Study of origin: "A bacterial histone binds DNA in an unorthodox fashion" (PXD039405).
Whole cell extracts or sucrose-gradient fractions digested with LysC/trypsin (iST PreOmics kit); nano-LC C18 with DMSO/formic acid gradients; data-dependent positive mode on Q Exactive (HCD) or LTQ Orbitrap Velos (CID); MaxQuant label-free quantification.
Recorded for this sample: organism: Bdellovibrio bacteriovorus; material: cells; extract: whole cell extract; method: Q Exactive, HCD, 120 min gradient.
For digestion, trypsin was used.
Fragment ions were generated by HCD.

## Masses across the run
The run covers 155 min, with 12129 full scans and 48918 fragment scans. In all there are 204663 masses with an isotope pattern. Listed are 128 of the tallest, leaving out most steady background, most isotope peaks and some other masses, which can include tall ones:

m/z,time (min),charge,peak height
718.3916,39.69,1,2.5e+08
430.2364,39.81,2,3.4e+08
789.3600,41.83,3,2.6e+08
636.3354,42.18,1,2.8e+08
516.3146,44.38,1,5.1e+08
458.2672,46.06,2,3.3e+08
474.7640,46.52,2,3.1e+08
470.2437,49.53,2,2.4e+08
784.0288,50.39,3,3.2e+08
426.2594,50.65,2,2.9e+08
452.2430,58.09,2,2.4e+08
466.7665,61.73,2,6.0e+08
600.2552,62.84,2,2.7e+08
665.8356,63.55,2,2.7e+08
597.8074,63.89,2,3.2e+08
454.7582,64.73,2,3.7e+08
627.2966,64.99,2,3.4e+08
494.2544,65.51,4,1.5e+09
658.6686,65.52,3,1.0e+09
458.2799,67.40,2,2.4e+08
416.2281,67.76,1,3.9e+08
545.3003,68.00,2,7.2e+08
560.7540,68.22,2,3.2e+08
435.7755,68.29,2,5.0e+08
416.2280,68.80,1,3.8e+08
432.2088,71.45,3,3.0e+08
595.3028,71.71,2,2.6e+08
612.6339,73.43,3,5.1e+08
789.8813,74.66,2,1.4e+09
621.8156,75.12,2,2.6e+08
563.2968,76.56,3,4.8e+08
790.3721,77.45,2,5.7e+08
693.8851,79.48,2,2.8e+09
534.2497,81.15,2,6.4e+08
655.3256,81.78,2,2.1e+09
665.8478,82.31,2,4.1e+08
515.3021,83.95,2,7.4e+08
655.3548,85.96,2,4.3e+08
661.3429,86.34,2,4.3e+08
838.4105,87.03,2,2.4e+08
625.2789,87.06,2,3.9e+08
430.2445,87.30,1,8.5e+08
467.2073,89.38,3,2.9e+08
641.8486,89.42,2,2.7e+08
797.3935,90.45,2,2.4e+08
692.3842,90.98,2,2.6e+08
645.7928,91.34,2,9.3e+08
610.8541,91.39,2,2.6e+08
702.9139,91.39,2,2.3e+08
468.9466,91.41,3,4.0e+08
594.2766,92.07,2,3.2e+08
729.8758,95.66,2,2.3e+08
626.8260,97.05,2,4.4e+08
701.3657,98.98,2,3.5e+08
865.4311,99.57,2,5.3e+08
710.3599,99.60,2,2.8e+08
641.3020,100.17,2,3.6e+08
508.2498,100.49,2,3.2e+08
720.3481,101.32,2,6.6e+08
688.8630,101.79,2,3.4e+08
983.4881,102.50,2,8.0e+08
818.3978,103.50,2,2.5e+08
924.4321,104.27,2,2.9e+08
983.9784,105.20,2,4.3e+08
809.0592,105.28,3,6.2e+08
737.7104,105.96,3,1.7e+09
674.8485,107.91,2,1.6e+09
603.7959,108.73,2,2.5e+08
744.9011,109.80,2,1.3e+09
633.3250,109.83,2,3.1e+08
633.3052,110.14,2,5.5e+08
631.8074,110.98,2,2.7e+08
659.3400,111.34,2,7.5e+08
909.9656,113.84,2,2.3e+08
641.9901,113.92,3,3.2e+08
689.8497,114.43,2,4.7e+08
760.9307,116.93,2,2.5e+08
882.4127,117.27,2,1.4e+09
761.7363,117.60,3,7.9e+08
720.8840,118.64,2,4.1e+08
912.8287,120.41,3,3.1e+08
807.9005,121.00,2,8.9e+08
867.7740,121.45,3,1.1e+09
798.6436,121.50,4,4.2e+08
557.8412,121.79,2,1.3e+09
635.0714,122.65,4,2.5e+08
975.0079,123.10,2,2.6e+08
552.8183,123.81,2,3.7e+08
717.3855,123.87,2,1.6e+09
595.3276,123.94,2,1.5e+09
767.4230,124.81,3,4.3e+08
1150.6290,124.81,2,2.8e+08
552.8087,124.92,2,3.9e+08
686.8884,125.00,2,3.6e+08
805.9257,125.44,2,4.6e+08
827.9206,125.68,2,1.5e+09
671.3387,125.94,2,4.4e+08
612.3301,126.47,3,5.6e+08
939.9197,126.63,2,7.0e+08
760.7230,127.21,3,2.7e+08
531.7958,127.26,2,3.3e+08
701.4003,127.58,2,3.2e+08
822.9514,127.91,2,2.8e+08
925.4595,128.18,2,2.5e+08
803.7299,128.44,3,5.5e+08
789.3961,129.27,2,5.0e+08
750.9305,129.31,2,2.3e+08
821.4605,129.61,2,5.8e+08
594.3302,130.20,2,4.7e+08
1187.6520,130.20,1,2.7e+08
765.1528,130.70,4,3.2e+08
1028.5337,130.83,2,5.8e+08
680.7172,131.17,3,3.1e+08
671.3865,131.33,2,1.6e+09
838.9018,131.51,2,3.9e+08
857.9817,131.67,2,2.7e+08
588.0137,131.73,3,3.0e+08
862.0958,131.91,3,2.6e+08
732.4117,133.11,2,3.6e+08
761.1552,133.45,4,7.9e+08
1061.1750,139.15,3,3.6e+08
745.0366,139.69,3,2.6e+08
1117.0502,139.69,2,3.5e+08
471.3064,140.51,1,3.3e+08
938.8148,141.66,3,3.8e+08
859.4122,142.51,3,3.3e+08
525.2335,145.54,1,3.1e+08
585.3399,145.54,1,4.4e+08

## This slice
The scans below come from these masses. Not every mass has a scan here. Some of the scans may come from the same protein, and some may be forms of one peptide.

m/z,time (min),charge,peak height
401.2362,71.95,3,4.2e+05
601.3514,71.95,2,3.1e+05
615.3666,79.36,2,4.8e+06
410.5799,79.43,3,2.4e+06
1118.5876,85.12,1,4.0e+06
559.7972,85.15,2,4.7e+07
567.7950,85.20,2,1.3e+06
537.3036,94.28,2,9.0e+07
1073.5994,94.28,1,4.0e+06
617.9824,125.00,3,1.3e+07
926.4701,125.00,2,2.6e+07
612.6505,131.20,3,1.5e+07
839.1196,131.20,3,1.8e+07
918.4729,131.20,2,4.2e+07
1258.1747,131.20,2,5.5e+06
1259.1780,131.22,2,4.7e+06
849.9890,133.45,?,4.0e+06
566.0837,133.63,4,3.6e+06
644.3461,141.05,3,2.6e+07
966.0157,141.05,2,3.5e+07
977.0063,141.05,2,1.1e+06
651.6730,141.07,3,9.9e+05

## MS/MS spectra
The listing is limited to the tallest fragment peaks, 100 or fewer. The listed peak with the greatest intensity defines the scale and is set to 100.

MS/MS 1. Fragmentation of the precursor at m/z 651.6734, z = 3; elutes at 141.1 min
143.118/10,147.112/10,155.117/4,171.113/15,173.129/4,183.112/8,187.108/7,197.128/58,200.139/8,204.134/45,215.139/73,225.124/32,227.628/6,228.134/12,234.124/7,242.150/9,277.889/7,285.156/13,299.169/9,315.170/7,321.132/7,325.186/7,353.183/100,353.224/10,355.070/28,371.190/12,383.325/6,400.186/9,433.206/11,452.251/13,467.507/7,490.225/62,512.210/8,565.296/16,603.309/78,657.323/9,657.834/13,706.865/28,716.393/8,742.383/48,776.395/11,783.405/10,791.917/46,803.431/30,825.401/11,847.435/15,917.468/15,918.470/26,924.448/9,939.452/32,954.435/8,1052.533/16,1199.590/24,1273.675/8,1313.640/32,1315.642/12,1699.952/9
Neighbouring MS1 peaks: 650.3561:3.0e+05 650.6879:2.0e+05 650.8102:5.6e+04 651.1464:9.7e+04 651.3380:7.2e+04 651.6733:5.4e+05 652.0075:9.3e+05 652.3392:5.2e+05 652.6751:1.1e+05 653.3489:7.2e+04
Likeliest peptide: no peptide assigned

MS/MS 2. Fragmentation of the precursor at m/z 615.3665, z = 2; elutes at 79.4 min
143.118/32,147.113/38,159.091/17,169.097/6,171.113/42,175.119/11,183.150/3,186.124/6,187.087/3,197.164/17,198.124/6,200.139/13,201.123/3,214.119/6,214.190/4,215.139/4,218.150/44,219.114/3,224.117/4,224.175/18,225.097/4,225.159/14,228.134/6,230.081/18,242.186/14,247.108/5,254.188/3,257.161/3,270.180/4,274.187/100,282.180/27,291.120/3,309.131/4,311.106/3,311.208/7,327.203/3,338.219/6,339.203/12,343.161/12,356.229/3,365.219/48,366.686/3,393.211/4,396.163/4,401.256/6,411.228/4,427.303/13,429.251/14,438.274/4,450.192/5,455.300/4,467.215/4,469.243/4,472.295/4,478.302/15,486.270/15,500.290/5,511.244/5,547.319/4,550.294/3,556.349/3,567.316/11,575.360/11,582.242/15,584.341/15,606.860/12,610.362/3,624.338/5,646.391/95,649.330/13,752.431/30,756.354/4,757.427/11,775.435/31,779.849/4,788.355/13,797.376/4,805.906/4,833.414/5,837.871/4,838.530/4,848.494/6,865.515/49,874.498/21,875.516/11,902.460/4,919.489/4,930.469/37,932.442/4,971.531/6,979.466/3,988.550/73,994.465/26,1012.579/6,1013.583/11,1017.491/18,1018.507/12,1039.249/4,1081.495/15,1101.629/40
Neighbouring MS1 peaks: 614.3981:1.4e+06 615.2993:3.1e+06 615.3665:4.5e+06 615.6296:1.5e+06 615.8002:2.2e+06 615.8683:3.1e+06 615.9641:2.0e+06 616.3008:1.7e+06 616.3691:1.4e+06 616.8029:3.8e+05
Likeliest peptide: KLNVEPALFAK 99%
Source protein: Molybdopterin oxidoreductase, iron-sulfur binding subunit (hmoA, Q6MML9)
Annotated peaks:
y(1): 147.113
int(PA): 169.097
int(NV-CO): 186.124
y(2)-H2O: 200.139
y(2)-NH3: 201.123
int(NV): 214.119
a(2): 214.190
y(2): 218.150
int(FA): 219.114
b(2)-H2O: 224.175
b(2)-NH3: 225.159
int(LN): 228.134
b(2): 242.186
int(PAL): 282.180
int(LNV): 327.203
b(3)-H2O: 338.219
b(3)-NH3: 339.203
int(NVE): 343.161
b(3): 356.229
y(3): 365.219
a(4): 427.303
int(PALF): 429.251
b(4)-NH3: 438.274
b(4): 455.300
y(4): 478.302
int(PALFA): 500.290
a(5): 556.349
b(5)-NH3: 567.316
b(5): 584.341
y(6): 646.391
b(7): 752.431
y(7)-H2O: 757.427
y(7): 775.435
b(8)-NH3: 848.494
b(8): 865.515
y(8): 874.498
y(9): 988.550
b(9): 1012.579
y(10): 1101.629
Another precursor seems to contribute: VAVWGNHSPTM[Oxidation]YPDVR [z=3] - b(2) 171.113, y(1) 175.119, b(3) 270.180, y(2) 274.187, y(4) 486.270, y(5) 649.330, y(8) 994.465, y(9) 1081.495

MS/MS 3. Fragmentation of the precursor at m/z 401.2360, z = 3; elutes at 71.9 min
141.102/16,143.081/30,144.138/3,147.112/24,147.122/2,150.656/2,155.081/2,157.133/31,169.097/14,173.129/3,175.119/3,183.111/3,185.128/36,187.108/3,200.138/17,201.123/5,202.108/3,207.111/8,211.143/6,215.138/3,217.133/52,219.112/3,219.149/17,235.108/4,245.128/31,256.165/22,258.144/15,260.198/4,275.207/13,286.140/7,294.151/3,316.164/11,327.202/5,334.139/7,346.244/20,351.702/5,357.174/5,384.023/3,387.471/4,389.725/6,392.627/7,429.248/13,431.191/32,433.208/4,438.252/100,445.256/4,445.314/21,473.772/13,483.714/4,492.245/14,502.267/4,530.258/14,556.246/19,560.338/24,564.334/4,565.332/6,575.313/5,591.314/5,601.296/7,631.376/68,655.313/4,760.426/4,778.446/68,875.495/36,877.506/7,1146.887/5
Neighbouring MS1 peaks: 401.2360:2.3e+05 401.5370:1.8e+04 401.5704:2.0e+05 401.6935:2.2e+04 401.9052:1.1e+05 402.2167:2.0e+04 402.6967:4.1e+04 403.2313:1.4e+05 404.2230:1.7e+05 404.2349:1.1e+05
Likeliest peptide: AALAPFADVAKK 99%
Source protein: Molybdopterin oxidoreductase, iron-sulfur binding subunit (hmoA, Q6MML9)
Annotated peaks:
int(AP-CO): 141.102
b(2): 143.081
y(1): 147.112
int(AL-CO): 157.133
int(AP): 169.097
int(AL): 185.128
int(AK): 200.138
int(PF-CO): 217.133
int(FA): 219.112
int(PF): 245.128
b(3): 256.165
y(2): 275.207
int(ADV): 286.140
int(APF): 316.164
b(4): 327.202
int(FAD): 334.139
y(3): 346.244
int(ADVA): 357.174
y(7)++: 389.725
y(8)-H2O++: 429.248
int(PFAD): 431.191
int(FADV): 433.208
y(8)++: 438.252
y(4): 445.314
y(9)++: 473.772
int(PFADV): 530.258
y(5): 560.338
int(PFADVA): 601.296
y(6): 631.376
y(7)-H2O: 760.426
y(7): 778.446
y(8): 875.495

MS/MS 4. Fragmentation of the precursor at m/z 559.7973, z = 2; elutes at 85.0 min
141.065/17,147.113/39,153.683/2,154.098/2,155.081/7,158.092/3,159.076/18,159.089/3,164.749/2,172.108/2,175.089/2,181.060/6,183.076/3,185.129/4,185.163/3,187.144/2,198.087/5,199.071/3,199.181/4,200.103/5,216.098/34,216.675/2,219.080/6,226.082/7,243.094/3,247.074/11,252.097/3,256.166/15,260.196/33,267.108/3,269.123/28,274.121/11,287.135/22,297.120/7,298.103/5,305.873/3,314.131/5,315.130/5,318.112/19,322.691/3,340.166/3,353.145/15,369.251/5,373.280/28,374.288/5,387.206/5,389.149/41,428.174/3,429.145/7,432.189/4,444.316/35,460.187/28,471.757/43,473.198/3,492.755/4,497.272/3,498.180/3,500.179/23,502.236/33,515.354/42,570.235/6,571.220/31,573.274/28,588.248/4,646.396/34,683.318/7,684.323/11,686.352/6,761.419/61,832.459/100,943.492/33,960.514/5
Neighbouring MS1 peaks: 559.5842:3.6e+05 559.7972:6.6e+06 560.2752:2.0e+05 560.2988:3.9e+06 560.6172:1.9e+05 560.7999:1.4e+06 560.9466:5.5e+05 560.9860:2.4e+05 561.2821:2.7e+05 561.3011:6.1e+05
Likeliest peptide: ASQADMAALIK 99%
Source protein: Molybdopterin oxidoreductase, iron-sulfur binding subunit (hmoA, Q6MML9)
Annotated peaks:
b(2)-H2O: 141.065
y(1): 147.113
b(2): 159.076
int(QA-CO): 172.108
int(AL): 185.129
int(SQ-H2O): 198.087
int(QA): 200.103
int(SQ): 216.098
int(DM-CO): 219.080
int(DM): 247.074
int(AAL): 256.166
y(2): 260.196
b(3)-H2O: 269.123
int(MAA): 274.121
b(3): 287.135
int(QAD): 315.130
int(ADM): 318.112
int(AALI): 369.251
y(3): 373.280
int(MAAL): 387.206
int(ADMA): 389.149
y(4): 444.316
y(9)-H2O++: 471.757
b(5): 473.198
y(5): 515.354
y(6): 646.396
y(7): 761.419
y(8): 832.459
y(9)-NH3: 943.492
y(9): 960.514

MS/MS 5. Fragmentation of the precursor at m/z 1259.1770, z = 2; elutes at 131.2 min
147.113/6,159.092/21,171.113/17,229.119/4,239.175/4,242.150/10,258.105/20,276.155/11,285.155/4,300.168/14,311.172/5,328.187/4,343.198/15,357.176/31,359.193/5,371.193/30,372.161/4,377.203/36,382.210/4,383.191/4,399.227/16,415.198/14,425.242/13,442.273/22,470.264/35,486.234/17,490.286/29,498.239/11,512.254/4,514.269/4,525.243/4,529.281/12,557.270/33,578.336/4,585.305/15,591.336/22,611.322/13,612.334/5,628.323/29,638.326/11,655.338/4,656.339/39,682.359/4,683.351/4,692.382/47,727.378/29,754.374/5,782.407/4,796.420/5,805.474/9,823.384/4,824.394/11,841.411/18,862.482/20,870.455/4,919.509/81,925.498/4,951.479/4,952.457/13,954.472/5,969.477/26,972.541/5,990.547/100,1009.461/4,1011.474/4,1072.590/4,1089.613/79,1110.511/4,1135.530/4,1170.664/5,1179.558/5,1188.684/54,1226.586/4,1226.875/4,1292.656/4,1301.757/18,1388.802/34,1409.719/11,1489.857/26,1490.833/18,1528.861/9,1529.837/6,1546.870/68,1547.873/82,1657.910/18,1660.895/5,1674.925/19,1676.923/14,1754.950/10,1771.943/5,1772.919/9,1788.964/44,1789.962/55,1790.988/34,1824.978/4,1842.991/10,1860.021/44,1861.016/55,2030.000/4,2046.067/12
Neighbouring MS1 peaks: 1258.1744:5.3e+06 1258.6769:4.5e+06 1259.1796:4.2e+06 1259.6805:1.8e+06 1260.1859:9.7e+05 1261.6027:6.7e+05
Likeliest peptide: VAADLWANQGTSLVVAGGITTLTEK at M+2 99%
Source protein: Molybdopterin oxidoreductase, iron-sulfur binding subunit (hmoA, Q6MML9)
Annotated peaks:
y(1): 147.113
immonium W: 159.092
b(2): 171.113
int(DL): 229.119
b(3): 242.150
y(2): 276.155
int(VAGG): 285.155
b(4): 357.176
y(3)-H2O: 359.193
int(AADL): 371.193
y(3): 377.203
int(DLW): 415.198
b(5): 470.264
int(ADLW): 486.234
y(4): 490.286
y(5): 591.336
b(6)-H2O: 638.326
b(6): 656.339
y(6): 692.382
b(7): 727.378
y(7): 805.474
b(8)-NH3: 824.394
b(8): 841.411
y(8): 862.482
y(9): 919.509
b(9)-NH3: 952.457
b(9): 969.477
y(10)-H2O: 972.541
y(10): 990.547
y(11)-NH3: 1072.590
y(11): 1089.613
b(11)-NH3: 1110.511
y(12)-H2O: 1170.664
y(12): 1188.684
y(13): 1301.757
y(14): 1388.802
b(14)-NH3: 1409.719
y(15): 1489.857
y(16)-H2O: 1528.861
y(16)-NH3: 1529.837
y(16): 1546.870
y(16) iso1: 1547.873
y(17)-NH3: 1657.910
y(17): 1674.925
y(18)-NH3: 1771.943
y(18): 1788.964
y(18) iso1: 1789.962
y(19)-NH3: 1842.991
y(19): 1860.021
y(19) iso1: 1861.016
y(20): 2046.067

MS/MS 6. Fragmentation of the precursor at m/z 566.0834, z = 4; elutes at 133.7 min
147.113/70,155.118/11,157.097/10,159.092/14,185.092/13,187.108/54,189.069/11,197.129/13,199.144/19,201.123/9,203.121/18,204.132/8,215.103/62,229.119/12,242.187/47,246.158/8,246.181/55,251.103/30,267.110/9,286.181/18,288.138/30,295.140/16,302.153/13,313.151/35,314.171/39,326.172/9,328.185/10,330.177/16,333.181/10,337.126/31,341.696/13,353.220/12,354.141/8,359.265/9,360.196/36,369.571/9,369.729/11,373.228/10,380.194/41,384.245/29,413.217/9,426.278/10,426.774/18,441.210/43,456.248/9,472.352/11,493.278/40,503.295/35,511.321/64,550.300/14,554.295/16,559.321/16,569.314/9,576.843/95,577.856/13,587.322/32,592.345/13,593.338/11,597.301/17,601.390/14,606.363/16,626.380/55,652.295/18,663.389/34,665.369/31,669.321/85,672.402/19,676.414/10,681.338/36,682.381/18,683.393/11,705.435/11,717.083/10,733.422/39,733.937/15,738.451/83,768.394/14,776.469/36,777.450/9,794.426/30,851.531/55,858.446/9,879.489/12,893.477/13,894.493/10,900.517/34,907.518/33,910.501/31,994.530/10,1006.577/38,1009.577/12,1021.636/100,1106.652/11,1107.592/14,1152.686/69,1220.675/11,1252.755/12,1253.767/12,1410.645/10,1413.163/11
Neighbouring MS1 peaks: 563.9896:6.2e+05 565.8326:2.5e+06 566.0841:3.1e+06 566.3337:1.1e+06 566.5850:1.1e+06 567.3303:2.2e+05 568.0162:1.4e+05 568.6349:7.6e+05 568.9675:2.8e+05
Likeliest peptide: IKPSQQLDVVMGLLHEIIVK at M+1 99%
Source protein: Molybdopterin oxidoreductase, iron-sulfur binding subunit (hmoA, Q6MML9)
Annotated peaks:
y(1): 147.113
b(2): 242.187
y(2): 246.181
int(VMG): 288.138
int(PSQ-H2O): 295.140
int(MGL): 302.153
int(PSQ): 313.151
int(DVV): 314.171
int(LDV): 328.185
b(6)-NH3++: 333.181
b(6)++: 341.696
y(3): 359.265
y(6)++: 369.729
int(LHE): 380.194
b(4): 426.278
int(PSQQ): 441.210
int(QLDV): 456.248
y(4): 472.352
int(LLHE): 493.278
y(9)++: 511.321
int(PSQQL): 554.295
y(10)++: 576.843
y(5): 601.390
y(11)++: 626.380
b(6)-NH3: 665.369
int(PSQQLD): 669.321
b(6): 682.381
y(13)++: 733.422
y(6): 738.451
b(7)-H2O: 777.450
y(7): 851.531
b(8)-NH3: 893.477
b(8): 910.501
b(9): 1009.577
y(9): 1021.636
y(10): 1152.686

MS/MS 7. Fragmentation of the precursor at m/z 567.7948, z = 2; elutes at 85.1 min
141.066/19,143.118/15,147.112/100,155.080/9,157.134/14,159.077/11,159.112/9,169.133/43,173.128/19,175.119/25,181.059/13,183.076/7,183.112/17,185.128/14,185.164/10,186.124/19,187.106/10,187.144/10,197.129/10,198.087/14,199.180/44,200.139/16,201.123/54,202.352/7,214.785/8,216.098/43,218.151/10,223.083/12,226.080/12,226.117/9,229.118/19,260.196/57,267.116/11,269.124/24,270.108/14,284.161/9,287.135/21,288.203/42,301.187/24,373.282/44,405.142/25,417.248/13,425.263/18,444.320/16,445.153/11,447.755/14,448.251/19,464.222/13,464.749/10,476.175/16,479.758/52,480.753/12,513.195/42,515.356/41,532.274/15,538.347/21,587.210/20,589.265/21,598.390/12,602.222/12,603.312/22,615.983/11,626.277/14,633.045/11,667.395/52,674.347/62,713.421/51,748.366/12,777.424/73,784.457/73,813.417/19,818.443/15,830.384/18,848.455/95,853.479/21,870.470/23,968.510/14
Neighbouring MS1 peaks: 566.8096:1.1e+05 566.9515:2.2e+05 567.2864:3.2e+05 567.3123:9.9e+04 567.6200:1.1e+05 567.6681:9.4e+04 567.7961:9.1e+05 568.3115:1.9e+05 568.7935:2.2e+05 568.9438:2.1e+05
Against scan 4, this peptide measures about 16.00 Da heavier. Recurring here: scan 4's b(2), b(3), y(1), y(2), y(3), y(4) and y(5). Shifted by that mass: scan 4's y(7) to 777.424, y(8) to 848.455.
Likeliest peptide: ASQADM[Oxidation]AALIK 99%
Source protein: Molybdopterin oxidoreductase, iron-sulfur binding subunit (hmoA, Q6MML9)
Annotated peaks:
b(2)-H2O: 141.066
y(1): 147.112
b(2): 159.077
y(2): 260.196
b(3)-H2O: 269.124
b(3)-NH3: 270.108
b(3): 287.135
y(3): 373.282
int(ADM[Oxidation]A): 405.142
y(4): 444.320
y(9)-H2O++: 479.758
y(5): 515.356
y(10)++: 532.274
y(6)-CH4SO: 598.390
b(6)-H2O: 602.222
y(7)-CH4SO: 713.421
y(7): 777.424
y(8)-CH4SO: 784.457
y(8): 848.455

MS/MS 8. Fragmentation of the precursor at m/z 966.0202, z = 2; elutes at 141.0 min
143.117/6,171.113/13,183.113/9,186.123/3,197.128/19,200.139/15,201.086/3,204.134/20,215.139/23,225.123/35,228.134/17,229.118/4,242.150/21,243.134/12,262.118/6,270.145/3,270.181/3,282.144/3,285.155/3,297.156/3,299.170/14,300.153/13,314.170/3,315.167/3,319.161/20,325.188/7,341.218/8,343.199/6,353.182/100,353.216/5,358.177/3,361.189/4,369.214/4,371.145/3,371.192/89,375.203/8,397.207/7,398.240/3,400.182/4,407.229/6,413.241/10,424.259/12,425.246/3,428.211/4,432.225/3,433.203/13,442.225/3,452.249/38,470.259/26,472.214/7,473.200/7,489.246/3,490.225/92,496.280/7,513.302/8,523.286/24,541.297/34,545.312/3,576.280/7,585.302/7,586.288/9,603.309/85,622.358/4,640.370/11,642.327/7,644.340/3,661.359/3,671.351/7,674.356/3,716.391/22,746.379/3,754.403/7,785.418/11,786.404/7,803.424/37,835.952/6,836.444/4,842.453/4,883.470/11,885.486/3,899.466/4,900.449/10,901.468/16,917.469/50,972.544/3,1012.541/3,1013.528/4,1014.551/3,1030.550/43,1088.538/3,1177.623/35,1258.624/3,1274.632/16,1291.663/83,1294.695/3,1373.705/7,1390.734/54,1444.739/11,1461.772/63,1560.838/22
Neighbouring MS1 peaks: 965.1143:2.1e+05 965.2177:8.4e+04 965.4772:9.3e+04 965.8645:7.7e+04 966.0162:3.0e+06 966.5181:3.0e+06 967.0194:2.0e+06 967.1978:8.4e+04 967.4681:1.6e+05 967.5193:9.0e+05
Likeliest peptide: ELQVAVNFLNSILGNDGK 99%
Source protein: Molybdopterin oxidoreductase, iron-sulfur binding subunit (hmoA, Q6MML9)
Annotated peaks:
int(VA-CO): 143.117
int(VA): 171.113
y(2)-H2O: 186.123
int(QV-CO): 200.139
y(2): 204.134
a(2): 215.139
b(2)-H2O: 225.123
int(QV): 228.134
int(LQ): 242.150
b(2): 243.134
int(NF): 262.118
int(VAV): 270.181
int(AVN): 285.155
int(LNS-H2O): 297.156
int(QVA): 299.170
int(LNS): 315.167
y(3): 319.161
int(LQV): 341.218
a(3): 343.199
b(3)-H2O: 353.182
int(VNF): 361.189
b(3): 371.192
int(NFL): 375.203
int(QVAV): 398.240
int(LGND): 400.182
int(AVNF): 432.225
y(4): 433.203
b(4)-H2O: 452.249
b(4): 470.259
y(5)-H2O: 472.214
y(5)-NH3: 473.200
int(NFLN): 489.246
y(5): 490.225
a(5): 513.302
b(5)-H2O: 523.286
b(5): 541.297
y(6)-H2O: 585.302
y(6)-NH3: 586.288
y(6): 603.309
b(6)-H2O: 622.358
b(6): 640.370
y(7): 716.391
b(7): 754.403
y(8)-H2O: 785.418
y(8)-NH3: 786.404
y(8): 803.424
y(16)-H2O++: 835.952
y(16)-NH3++: 836.444
b(8)-H2O: 883.470
y(9)-H2O: 899.466
y(9)-NH3: 900.449
b(8): 901.468
y(9): 917.469
y(10)-H2O: 1012.541
y(10)-NH3: 1013.528
b(9): 1014.551
y(10): 1030.550
y(11): 1177.623
y(12)-NH3: 1274.632
y(12): 1291.663
y(13)-NH3: 1373.705
y(13): 1390.734
y(14)-NH3: 1444.739
y(14): 1461.772
y(15): 1560.838

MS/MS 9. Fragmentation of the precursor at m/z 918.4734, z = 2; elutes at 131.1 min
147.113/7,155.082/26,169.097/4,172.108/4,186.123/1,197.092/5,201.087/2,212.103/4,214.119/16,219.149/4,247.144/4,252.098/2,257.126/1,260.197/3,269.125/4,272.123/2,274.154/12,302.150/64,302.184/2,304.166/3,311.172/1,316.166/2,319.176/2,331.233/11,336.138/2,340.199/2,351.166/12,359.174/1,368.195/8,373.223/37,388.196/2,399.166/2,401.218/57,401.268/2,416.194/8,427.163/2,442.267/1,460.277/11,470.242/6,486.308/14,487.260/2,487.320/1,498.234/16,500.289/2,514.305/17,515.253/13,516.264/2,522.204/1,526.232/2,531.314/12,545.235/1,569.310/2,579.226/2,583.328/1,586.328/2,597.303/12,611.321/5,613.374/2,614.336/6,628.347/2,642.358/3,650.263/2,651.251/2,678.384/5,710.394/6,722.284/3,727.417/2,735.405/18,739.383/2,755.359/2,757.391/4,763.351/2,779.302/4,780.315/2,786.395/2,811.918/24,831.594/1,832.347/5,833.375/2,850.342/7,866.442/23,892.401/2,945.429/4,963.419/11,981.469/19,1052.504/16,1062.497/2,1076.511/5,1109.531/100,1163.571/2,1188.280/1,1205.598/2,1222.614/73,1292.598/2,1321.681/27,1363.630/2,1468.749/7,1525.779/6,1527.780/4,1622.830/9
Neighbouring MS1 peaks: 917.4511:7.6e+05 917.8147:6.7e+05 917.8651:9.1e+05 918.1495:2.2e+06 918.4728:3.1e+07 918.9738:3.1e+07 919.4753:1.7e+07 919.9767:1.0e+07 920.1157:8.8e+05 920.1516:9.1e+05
Likeliest peptide: VNPGFVLGADMGFAEAIK 99%
Source protein: Molybdopterin oxidoreductase, iron-sulfur binding subunit (hmoA, Q6MML9)
Annotated peaks:
y(1): 147.113
int(PG): 155.082
a(2): 186.123
b(2)-NH3: 197.092
int(AE): 201.087
int(NP): 212.103
b(2): 214.119
int(FV-CO): 219.149
int(FV): 247.144
y(2): 260.197
int(NPG): 269.125
int(AEA): 272.123
int(PGF): 302.150
int(GFV): 304.166
b(3): 311.172
y(3): 331.233
int(MGF): 336.138
a(4): 340.199
b(4)-NH3: 351.166
b(4): 368.195
int(PGFV): 401.218
int(NPGF): 416.194
y(4)-H2O: 442.267
y(4): 460.277
b(5)-NH3: 498.234
int(PGFVL): 514.305
y(5): 531.314
b(6)-NH3: 597.303
b(6): 614.336
y(6): 678.384
b(7)-NH3: 710.394
b(7): 727.417
y(7): 735.405
y(16)++: 811.918
y(8): 866.442
y(9): 981.469
y(10): 1052.504
y(11): 1109.531
y(12)-NH3: 1205.598
y(12): 1222.614
y(13): 1321.681
y(14): 1468.749
y(15): 1525.779
y(16): 1622.830

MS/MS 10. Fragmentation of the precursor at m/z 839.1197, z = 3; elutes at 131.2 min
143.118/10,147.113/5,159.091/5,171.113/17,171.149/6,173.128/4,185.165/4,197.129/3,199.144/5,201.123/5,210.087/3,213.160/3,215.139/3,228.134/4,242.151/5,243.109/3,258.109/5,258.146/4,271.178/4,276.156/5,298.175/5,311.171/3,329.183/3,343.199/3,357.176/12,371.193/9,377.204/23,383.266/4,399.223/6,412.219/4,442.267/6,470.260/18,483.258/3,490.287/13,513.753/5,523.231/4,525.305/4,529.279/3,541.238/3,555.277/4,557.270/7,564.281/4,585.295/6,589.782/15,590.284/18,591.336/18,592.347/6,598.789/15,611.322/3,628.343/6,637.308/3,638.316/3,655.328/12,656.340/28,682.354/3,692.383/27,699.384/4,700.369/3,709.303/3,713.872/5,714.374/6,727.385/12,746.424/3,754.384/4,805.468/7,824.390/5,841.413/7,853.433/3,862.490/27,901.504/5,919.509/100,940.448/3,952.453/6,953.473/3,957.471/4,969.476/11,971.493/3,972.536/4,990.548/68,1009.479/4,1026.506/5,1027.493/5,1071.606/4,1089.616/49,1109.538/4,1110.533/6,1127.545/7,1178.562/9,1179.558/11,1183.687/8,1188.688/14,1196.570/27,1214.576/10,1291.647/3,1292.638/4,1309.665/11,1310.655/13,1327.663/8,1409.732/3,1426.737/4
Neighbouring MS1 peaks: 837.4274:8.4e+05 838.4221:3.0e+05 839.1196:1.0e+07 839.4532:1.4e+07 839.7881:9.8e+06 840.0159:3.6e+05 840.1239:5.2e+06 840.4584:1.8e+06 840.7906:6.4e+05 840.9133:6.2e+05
Likeliest peptide: VAADLWANQGTSLVVAGGITTLTEK 99%
Source protein: Molybdopterin oxidoreductase, iron-sulfur binding subunit (hmoA, Q6MML9)
Annotated peaks:
a(2): 143.118
y(1): 147.113
immonium W: 159.091
b(2): 171.113
int(VV-CO): 171.149
int(SL-CO): 173.128
int(LV-CO): 185.165
int(IT-H2O): 197.129
int(VV): 199.144
int(SL): 201.123
int(LV): 213.160
int(IT): 215.139
int(VAG): 228.134
b(3): 242.151
int(NQ): 243.109
int(AAD): 258.109
y(2)-H2O: 258.146
y(2): 276.156
a(4): 329.183
b(4): 357.176
int(AADL): 371.193
y(3): 377.204
int(LVVA): 383.266
a(5): 442.267
b(5): 470.260
y(4): 490.287
y(5): 591.336
a(6): 628.343
b(6): 656.340
y(6): 692.383
a(7): 699.384
b(7): 727.385
y(7): 805.468
b(8)-NH3: 824.390
b(8): 841.413
y(8): 862.490
y(9)-H2O: 901.504
y(9): 919.509
b(9)-NH3: 952.453
b(9): 969.476
y(10)-H2O: 972.536
y(10): 990.548
b(10)-NH3: 1009.479
b(10): 1026.506
y(11)-H2O: 1071.606
y(11): 1089.616
b(11)-H2O: 1109.538
b(11)-NH3: 1110.533
b(11): 1127.545
y(12): 1188.688
b(12)-H2O: 1196.570
b(12): 1214.576
b(13)-H2O: 1309.665
b(13): 1327.663
b(14): 1426.737

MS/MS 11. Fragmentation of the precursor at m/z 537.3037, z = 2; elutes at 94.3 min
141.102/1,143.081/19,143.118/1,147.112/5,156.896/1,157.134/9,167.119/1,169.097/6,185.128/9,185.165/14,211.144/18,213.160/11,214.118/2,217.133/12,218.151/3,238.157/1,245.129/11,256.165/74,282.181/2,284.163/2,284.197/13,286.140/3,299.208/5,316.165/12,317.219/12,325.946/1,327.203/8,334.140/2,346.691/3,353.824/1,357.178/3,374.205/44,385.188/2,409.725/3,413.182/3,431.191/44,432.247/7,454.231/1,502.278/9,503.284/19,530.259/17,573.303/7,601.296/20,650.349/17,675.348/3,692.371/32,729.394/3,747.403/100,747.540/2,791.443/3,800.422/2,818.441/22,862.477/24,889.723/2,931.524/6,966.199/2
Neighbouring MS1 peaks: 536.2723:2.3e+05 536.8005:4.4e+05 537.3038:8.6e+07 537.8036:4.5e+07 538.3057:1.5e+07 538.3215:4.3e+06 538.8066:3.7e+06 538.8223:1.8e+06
Compared with scan 3, the neutral mass is about 128.09 Da lighter. The peaks in common include that scan's b(2), b(3), b(4) and y(1). Moved by the same mass: scan 3's y(3) to 218.151 (y(2) here), y(4) to 317.219 (y(3) here), y(5) to 432.247 (y(4) here), y(6) to 503.284 (y(5) here), y(7) to 650.349 (y(6) here).
Likeliest peptide: AALAPFADVAK 99%
Source protein: Molybdopterin oxidoreductase, iron-sulfur binding subunit (hmoA, Q6MML9)
Annotated peaks:
int(AP-CO): 141.102
b(2): 143.081
y(1): 147.112
int(AL-CO): 157.134
int(AP): 169.097
int(AL): 185.128
int(PF-CO): 217.133
y(2): 218.151
b(3)-H2O: 238.157
int(PF): 245.129
b(3): 256.165
int(LAP): 282.181
int(ADV): 286.140
y(3)-H2O: 299.208
int(APF): 316.165
y(3): 317.219
b(4): 327.203
int(FAD): 334.140
int(ADVA): 357.178
y(7)++: 374.205
y(8)++: 409.725
int(PFAD): 431.191
y(4): 432.247
y(5): 503.284
int(PFADV): 530.259
int(PFADVA): 601.296
y(6): 650.349
y(7)-H2O: 729.394
y(7): 747.403
y(8): 818.441
y(9): 931.524

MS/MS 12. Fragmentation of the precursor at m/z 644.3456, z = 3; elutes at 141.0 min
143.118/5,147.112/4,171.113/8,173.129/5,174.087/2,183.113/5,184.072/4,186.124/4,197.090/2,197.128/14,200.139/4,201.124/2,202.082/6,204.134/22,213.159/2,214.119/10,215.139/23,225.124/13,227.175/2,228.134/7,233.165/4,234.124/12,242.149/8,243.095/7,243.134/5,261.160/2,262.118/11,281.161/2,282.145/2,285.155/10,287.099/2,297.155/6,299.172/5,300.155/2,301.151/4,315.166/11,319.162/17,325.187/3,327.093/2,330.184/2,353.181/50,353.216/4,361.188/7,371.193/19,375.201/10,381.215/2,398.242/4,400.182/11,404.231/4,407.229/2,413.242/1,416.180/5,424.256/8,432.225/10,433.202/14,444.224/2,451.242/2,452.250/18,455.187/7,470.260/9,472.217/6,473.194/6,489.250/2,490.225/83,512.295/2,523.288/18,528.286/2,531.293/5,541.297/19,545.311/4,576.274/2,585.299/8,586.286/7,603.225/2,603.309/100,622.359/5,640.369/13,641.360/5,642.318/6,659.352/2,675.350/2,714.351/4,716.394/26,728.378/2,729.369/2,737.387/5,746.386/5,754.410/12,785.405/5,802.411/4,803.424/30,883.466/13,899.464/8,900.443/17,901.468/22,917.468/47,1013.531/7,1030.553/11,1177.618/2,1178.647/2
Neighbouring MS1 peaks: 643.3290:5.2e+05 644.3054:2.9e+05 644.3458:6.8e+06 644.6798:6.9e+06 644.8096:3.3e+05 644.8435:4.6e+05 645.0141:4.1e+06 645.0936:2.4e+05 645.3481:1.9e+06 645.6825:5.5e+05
Same neutral mass as scan 8, in a different charge state and at about the same time. Recurring here: that scan's y(4), y(5), y(6), y(7), y(8), y(9), y(10) and y(11).
Likeliest peptide: ELQVAVNFLNSILGNDGK 99%
Source protein: Molybdopterin oxidoreductase, iron-sulfur binding subunit (hmoA, Q6MML9)
Annotated peaks:
int(VA-CO): 143.118
y(1): 147.112
int(VA): 171.113
int(SI-CO): 173.129
int(NS-CO): 174.087
int(SI-H2O): 183.113
int(NS-H2O): 184.072
y(2)-H2O: 186.124
int(QV-CO): 200.139
int(SI): 201.124
int(NS): 202.082
y(2): 204.134
int(VN): 214.119
a(2): 215.139
b(2)-H2O: 225.124
int(IL): 227.175
int(QV): 228.134
int(FL-CO): 233.165
int(NF-CO): 234.124
int(LQ): 242.149
b(2): 243.134
int(FL): 261.160
int(NF): 262.118
int(AVN): 285.155
int(GND): 287.099
int(LNS-H2O): 297.155
int(QVA): 299.172
y(3)-H2O: 301.151
int(LNS): 315.166
y(3): 319.162
b(3)-H2O: 353.181
int(VNF): 361.188
b(3): 371.193
int(NFL): 375.201
int(QVAV): 398.242
int(LGND): 400.182
y(4)-NH3: 416.180
int(AVNF): 432.225
y(4): 433.202
b(4)-H2O: 452.250
b(4): 470.260
y(5)-H2O: 472.217
y(5)-NH3: 473.194
y(5): 490.225
b(5)-H2O: 523.288
b(5): 541.297
y(6)-H2O: 585.299
y(6)-NH3: 586.286
y(6): 603.309
b(6)-H2O: 622.359
b(6): 640.369
y(7): 716.394
b(7)-NH3: 737.387
b(7): 754.410
y(8): 803.424
b(8)-H2O: 883.466
y(9)-H2O: 899.464
y(9)-NH3: 900.443
y(9): 917.468
y(10)-NH3: 1013.531
y(10): 1030.553
y(11): 1177.618

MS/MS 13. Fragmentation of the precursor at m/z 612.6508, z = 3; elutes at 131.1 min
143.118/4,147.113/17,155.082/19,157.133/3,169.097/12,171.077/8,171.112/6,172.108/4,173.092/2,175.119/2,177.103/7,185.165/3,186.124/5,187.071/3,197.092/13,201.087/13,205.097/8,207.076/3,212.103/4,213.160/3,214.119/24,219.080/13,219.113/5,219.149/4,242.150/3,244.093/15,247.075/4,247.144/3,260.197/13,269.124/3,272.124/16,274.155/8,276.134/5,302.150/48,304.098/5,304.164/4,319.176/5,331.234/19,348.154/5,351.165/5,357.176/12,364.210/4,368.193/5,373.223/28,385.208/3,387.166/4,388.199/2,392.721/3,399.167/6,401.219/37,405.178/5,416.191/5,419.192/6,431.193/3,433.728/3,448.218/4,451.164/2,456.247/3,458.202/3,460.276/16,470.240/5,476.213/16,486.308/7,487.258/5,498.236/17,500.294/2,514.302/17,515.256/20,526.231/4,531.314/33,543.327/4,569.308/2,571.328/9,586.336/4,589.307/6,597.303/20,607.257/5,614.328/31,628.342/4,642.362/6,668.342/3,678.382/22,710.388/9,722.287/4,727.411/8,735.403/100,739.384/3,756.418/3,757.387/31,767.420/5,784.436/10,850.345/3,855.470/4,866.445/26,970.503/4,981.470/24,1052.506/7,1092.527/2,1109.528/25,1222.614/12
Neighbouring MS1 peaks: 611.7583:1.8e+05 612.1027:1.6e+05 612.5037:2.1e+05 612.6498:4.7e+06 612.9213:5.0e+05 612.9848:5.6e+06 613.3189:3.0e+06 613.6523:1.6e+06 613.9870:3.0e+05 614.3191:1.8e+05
The same neutral mass as scan 9, at another charge and at about the same time. The peaks in common include scan 9's y(5), y(6), y(7), y(8), y(9), y(10), y(11) and y(12).
Likeliest peptide: VNPGFVLGADMGFAEAIK 99%
Source protein: Molybdopterin oxidoreductase, iron-sulfur binding subunit (hmoA, Q6MML9)
Annotated peaks:
int(LG-CO): 143.118
y(1): 147.113
int(PG): 155.082
int(LG): 171.112
int(AE-CO): 173.092
int(GF-CO): 177.103
int(VL-CO): 185.165
a(2): 186.124
int(AD): 187.071
b(2)-NH3: 197.092
int(AE): 201.087
int(GF): 205.097
int(NP): 212.103
int(VL): 213.160
b(2): 214.119
int(DM-CO): 219.080
int(FA): 219.113
int(FV-CO): 219.149
int(LGA): 242.150
int(GAD): 244.093
int(DM): 247.075
int(FV): 247.144
y(2): 260.197
int(NPG): 269.124
int(AEA): 272.124
int(GFA): 276.134
int(PGF): 302.150
int(DMG): 304.098
int(GFV): 304.164
y(3): 331.234
int(FAE): 348.154
b(4)-NH3: 351.165
int(LGAD): 357.176
b(4): 368.193
int(AEAI): 385.208
int(PGFV): 401.219
int(GFAE): 405.178
int(NPGF): 416.191
int(FAEA): 419.192
y(8)++: 433.728
int(DMGF): 451.164
y(4): 460.276
b(5)-NH3: 498.236
int(PGFVL): 514.302
b(5): 515.256
y(5): 531.314
a(6): 586.336
b(6)-NH3: 597.303
b(6): 614.328
y(6): 678.382
b(7)-NH3: 710.388
b(7): 727.411
y(7): 735.403
b(8): 784.436
b(9): 855.470
y(8): 866.445
b(10): 970.503
y(9): 981.470
y(10): 1052.506
y(11): 1109.528
y(12): 1222.614

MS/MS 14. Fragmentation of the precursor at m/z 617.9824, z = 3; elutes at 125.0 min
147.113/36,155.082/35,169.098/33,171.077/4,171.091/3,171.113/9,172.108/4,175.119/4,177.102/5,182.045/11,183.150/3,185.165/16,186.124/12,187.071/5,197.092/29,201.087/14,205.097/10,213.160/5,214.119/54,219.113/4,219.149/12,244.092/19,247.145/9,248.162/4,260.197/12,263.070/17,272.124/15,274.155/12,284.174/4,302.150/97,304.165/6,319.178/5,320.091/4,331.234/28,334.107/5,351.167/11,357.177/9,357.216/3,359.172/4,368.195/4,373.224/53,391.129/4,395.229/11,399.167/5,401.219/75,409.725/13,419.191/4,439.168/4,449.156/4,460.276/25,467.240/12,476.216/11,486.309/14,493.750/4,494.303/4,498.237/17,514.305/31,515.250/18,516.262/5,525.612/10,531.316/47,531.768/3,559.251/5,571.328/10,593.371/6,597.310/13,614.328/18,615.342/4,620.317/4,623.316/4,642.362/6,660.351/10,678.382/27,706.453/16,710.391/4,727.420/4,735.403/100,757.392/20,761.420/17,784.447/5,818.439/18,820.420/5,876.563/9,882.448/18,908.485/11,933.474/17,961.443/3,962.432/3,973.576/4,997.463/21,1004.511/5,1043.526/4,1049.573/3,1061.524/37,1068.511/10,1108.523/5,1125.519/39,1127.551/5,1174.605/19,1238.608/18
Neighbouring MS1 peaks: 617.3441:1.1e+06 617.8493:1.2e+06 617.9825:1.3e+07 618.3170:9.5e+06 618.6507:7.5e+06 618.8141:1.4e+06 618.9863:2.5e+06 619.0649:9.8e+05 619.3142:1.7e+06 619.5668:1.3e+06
Relative to scan 9, this peptide measures about 15.99 Da heavier. Shared peaks include scan 9's b(7), y(1), y(2), y(3), y(4), y(5), y(6) and y(7). Moved by the same mass: that scan's y(8) to 882.448, y(9) to 997.463, y(10) to 1068.511, y(11) to 1125.519, y(12) to 1238.608.
Likeliest peptide: VNPGFVLGADM[Oxidation]GFAEAIK 99%
Source protein: Molybdopterin oxidoreductase, iron-sulfur binding subunit (hmoA, Q6MML9)
Annotated peaks:
y(1): 147.113
a(2): 186.124
b(2)-NH3: 197.092
b(2): 214.119
int(GAD): 244.092
y(2): 260.197
int(AEA): 272.124
int(PGF): 302.150
int(GFV): 304.165
int(DM[Oxidation]G): 320.091
y(3): 331.234
int(ADM[Oxidation]): 334.107
b(4)-NH3: 351.167
int(LGAD): 357.177
b(4): 368.195
int(GADM[Oxidation]): 391.129
int(PGFV): 401.219
int(FAEA): 419.191
y(4): 460.276
b(5)-NH3: 498.237
int(PGFVL): 514.305
y(5): 531.316
b(6)-NH3: 597.310
b(6): 614.328
y(6): 678.382
b(7)-NH3: 710.391
b(7): 727.420
y(7): 735.403
b(8): 784.447
y(8)-CH4SO: 818.439
y(8): 882.448
y(9): 997.463
y(10)-CH4SO: 1004.511
y(11)-CH4SO: 1061.524
y(10): 1068.511
y(11): 1125.519
y(12)-CH4SO: 1174.605
y(12): 1238.608

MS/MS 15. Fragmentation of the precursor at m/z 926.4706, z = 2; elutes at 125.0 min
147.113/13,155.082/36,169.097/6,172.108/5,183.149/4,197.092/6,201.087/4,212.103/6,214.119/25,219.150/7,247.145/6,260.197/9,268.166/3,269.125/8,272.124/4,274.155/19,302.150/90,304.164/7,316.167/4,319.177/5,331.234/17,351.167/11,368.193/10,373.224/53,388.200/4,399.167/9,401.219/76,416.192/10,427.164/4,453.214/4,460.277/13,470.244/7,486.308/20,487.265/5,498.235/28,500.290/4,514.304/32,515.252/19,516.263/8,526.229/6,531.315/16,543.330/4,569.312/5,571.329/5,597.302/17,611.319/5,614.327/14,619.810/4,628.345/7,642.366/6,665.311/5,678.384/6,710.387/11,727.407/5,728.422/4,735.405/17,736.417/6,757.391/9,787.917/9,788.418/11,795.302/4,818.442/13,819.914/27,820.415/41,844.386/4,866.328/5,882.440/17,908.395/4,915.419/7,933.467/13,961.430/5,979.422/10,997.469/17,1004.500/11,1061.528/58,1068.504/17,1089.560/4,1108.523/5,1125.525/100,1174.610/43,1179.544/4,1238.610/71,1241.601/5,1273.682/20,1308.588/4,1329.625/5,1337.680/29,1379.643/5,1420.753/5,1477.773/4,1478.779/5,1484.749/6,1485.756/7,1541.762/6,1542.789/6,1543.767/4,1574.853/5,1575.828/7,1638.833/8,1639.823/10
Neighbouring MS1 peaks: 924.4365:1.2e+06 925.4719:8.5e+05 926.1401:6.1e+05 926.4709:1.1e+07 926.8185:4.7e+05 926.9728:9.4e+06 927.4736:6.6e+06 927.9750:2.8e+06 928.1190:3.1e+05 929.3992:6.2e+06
Same neutral mass as scan 14, at another charge and at about the same time. The peaks in common include that scan's y(5), y(6), y(7), y(8), y(9), y(10), y(11) and y(12).
Likeliest peptide: VNPGFVLGADM[Oxidation]GFAEAIK 99%
Source protein: Molybdopterin oxidoreductase, iron-sulfur binding subunit (hmoA, Q6MML9)
Annotated peaks:
y(1): 147.113
b(2)-NH3: 197.092
b(2): 214.119
y(2): 260.197
int(NPG): 269.125
int(AEA): 272.124
int(PGF): 302.150
int(GFV): 304.164
y(3): 331.234
b(4)-NH3: 351.167
b(4): 368.193
int(PGFV): 401.219
int(NPGF): 416.192
y(4): 460.277
b(5)-NH3: 498.235
int(PGFVL): 514.304
y(5): 531.315
b(6)-NH3: 597.302
b(6): 614.327
y(12)++: 619.810
y(6): 678.384
b(7)-NH3: 710.387
b(7): 727.407
y(7): 735.405
y(16)-CH4SO++: 787.917
y(16)-CH4SO++ iso1: 788.418
y(8)-CH4SO: 818.442
y(16)++: 819.914
y(16)++ iso1: 820.415
y(8): 882.440
y(9)-CH4SO: 933.467
y(9): 997.469
y(10)-CH4SO: 1004.500
y(11)-CH4SO: 1061.528
y(10): 1068.504
y(11): 1125.525
y(12)-CH4SO: 1174.610
y(12): 1238.610
y(13)-CH4SO: 1273.682
y(13): 1337.680
y(14)-CH4SO: 1420.753
y(15)-CH4SO: 1477.773
y(15)-CH4SO iso1: 1478.779
y(14): 1484.749
y(14) iso1: 1485.756
y(15): 1541.762
y(16): 1638.833
y(16) iso1: 1639.823

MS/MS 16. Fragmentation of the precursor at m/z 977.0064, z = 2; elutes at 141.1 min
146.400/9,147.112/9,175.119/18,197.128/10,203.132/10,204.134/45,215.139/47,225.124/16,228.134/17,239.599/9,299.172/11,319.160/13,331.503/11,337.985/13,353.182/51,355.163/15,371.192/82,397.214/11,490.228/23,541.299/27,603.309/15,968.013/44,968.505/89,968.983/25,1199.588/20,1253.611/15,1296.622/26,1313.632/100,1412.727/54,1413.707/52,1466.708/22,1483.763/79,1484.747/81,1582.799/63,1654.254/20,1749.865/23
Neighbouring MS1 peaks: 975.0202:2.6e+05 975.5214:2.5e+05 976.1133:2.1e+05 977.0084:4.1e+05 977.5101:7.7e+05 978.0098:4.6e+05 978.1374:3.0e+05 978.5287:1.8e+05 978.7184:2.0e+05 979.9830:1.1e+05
Likeliest peptide: no confident match

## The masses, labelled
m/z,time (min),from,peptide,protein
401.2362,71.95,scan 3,AALAPFADVAKK,hmoA
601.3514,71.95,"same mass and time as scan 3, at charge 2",AALAPFADVAKK,hmoA
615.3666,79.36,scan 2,KLNVEPALFAK,hmoA
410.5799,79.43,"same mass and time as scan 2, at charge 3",KLNVEPALFAK,hmoA
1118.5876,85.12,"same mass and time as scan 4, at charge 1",ASQADMAALIK,hmoA
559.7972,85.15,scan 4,ASQADMAALIK,hmoA
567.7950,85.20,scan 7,ASQADM[Oxidation]AALIK,hmoA
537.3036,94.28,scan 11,AALAPFADVAK,hmoA
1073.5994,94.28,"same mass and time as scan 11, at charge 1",AALAPFADVAK,hmoA
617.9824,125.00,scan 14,VNPGFVLGADM[Oxidation]GFAEAIK,hmoA
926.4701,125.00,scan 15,VNPGFVLGADM[Oxidation]GFAEAIK,hmoA
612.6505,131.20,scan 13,VNPGFVLGADMGFAEAIK,hmoA
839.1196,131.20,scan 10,VAADLWANQGTSLVVAGGITTLTEK,hmoA
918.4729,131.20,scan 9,VNPGFVLGADMGFAEAIK,hmoA
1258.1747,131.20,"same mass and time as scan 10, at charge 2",VAADLWANQGTSLVVAGGITTLTEK,hmoA
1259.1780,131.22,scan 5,VAADLWANQGTSLVVAGGITTLTEK at M+2,hmoA
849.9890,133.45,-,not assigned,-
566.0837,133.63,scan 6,IKPSQQLDVVMGLLHEIIVK at M+1,hmoA
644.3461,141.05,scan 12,ELQVAVNFLNSILGNDGK,hmoA
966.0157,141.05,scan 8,ELQVAVNFLNSILGNDGK,hmoA
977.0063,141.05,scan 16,not assigned,-
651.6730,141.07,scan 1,not assigned,-

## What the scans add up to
- Scans 2, 3, 4, 5, 6, 7, 8, 9, 10, 11, 12, 13, 14 and 15: 8 peptides of Molybdopterin oxidoreductase, iron-sulfur binding subunit (hmoA, Q6MML9). These scans cover residues 305-324, 338-384, 387-404, 417-427 and 442-459 of its 1033 residues.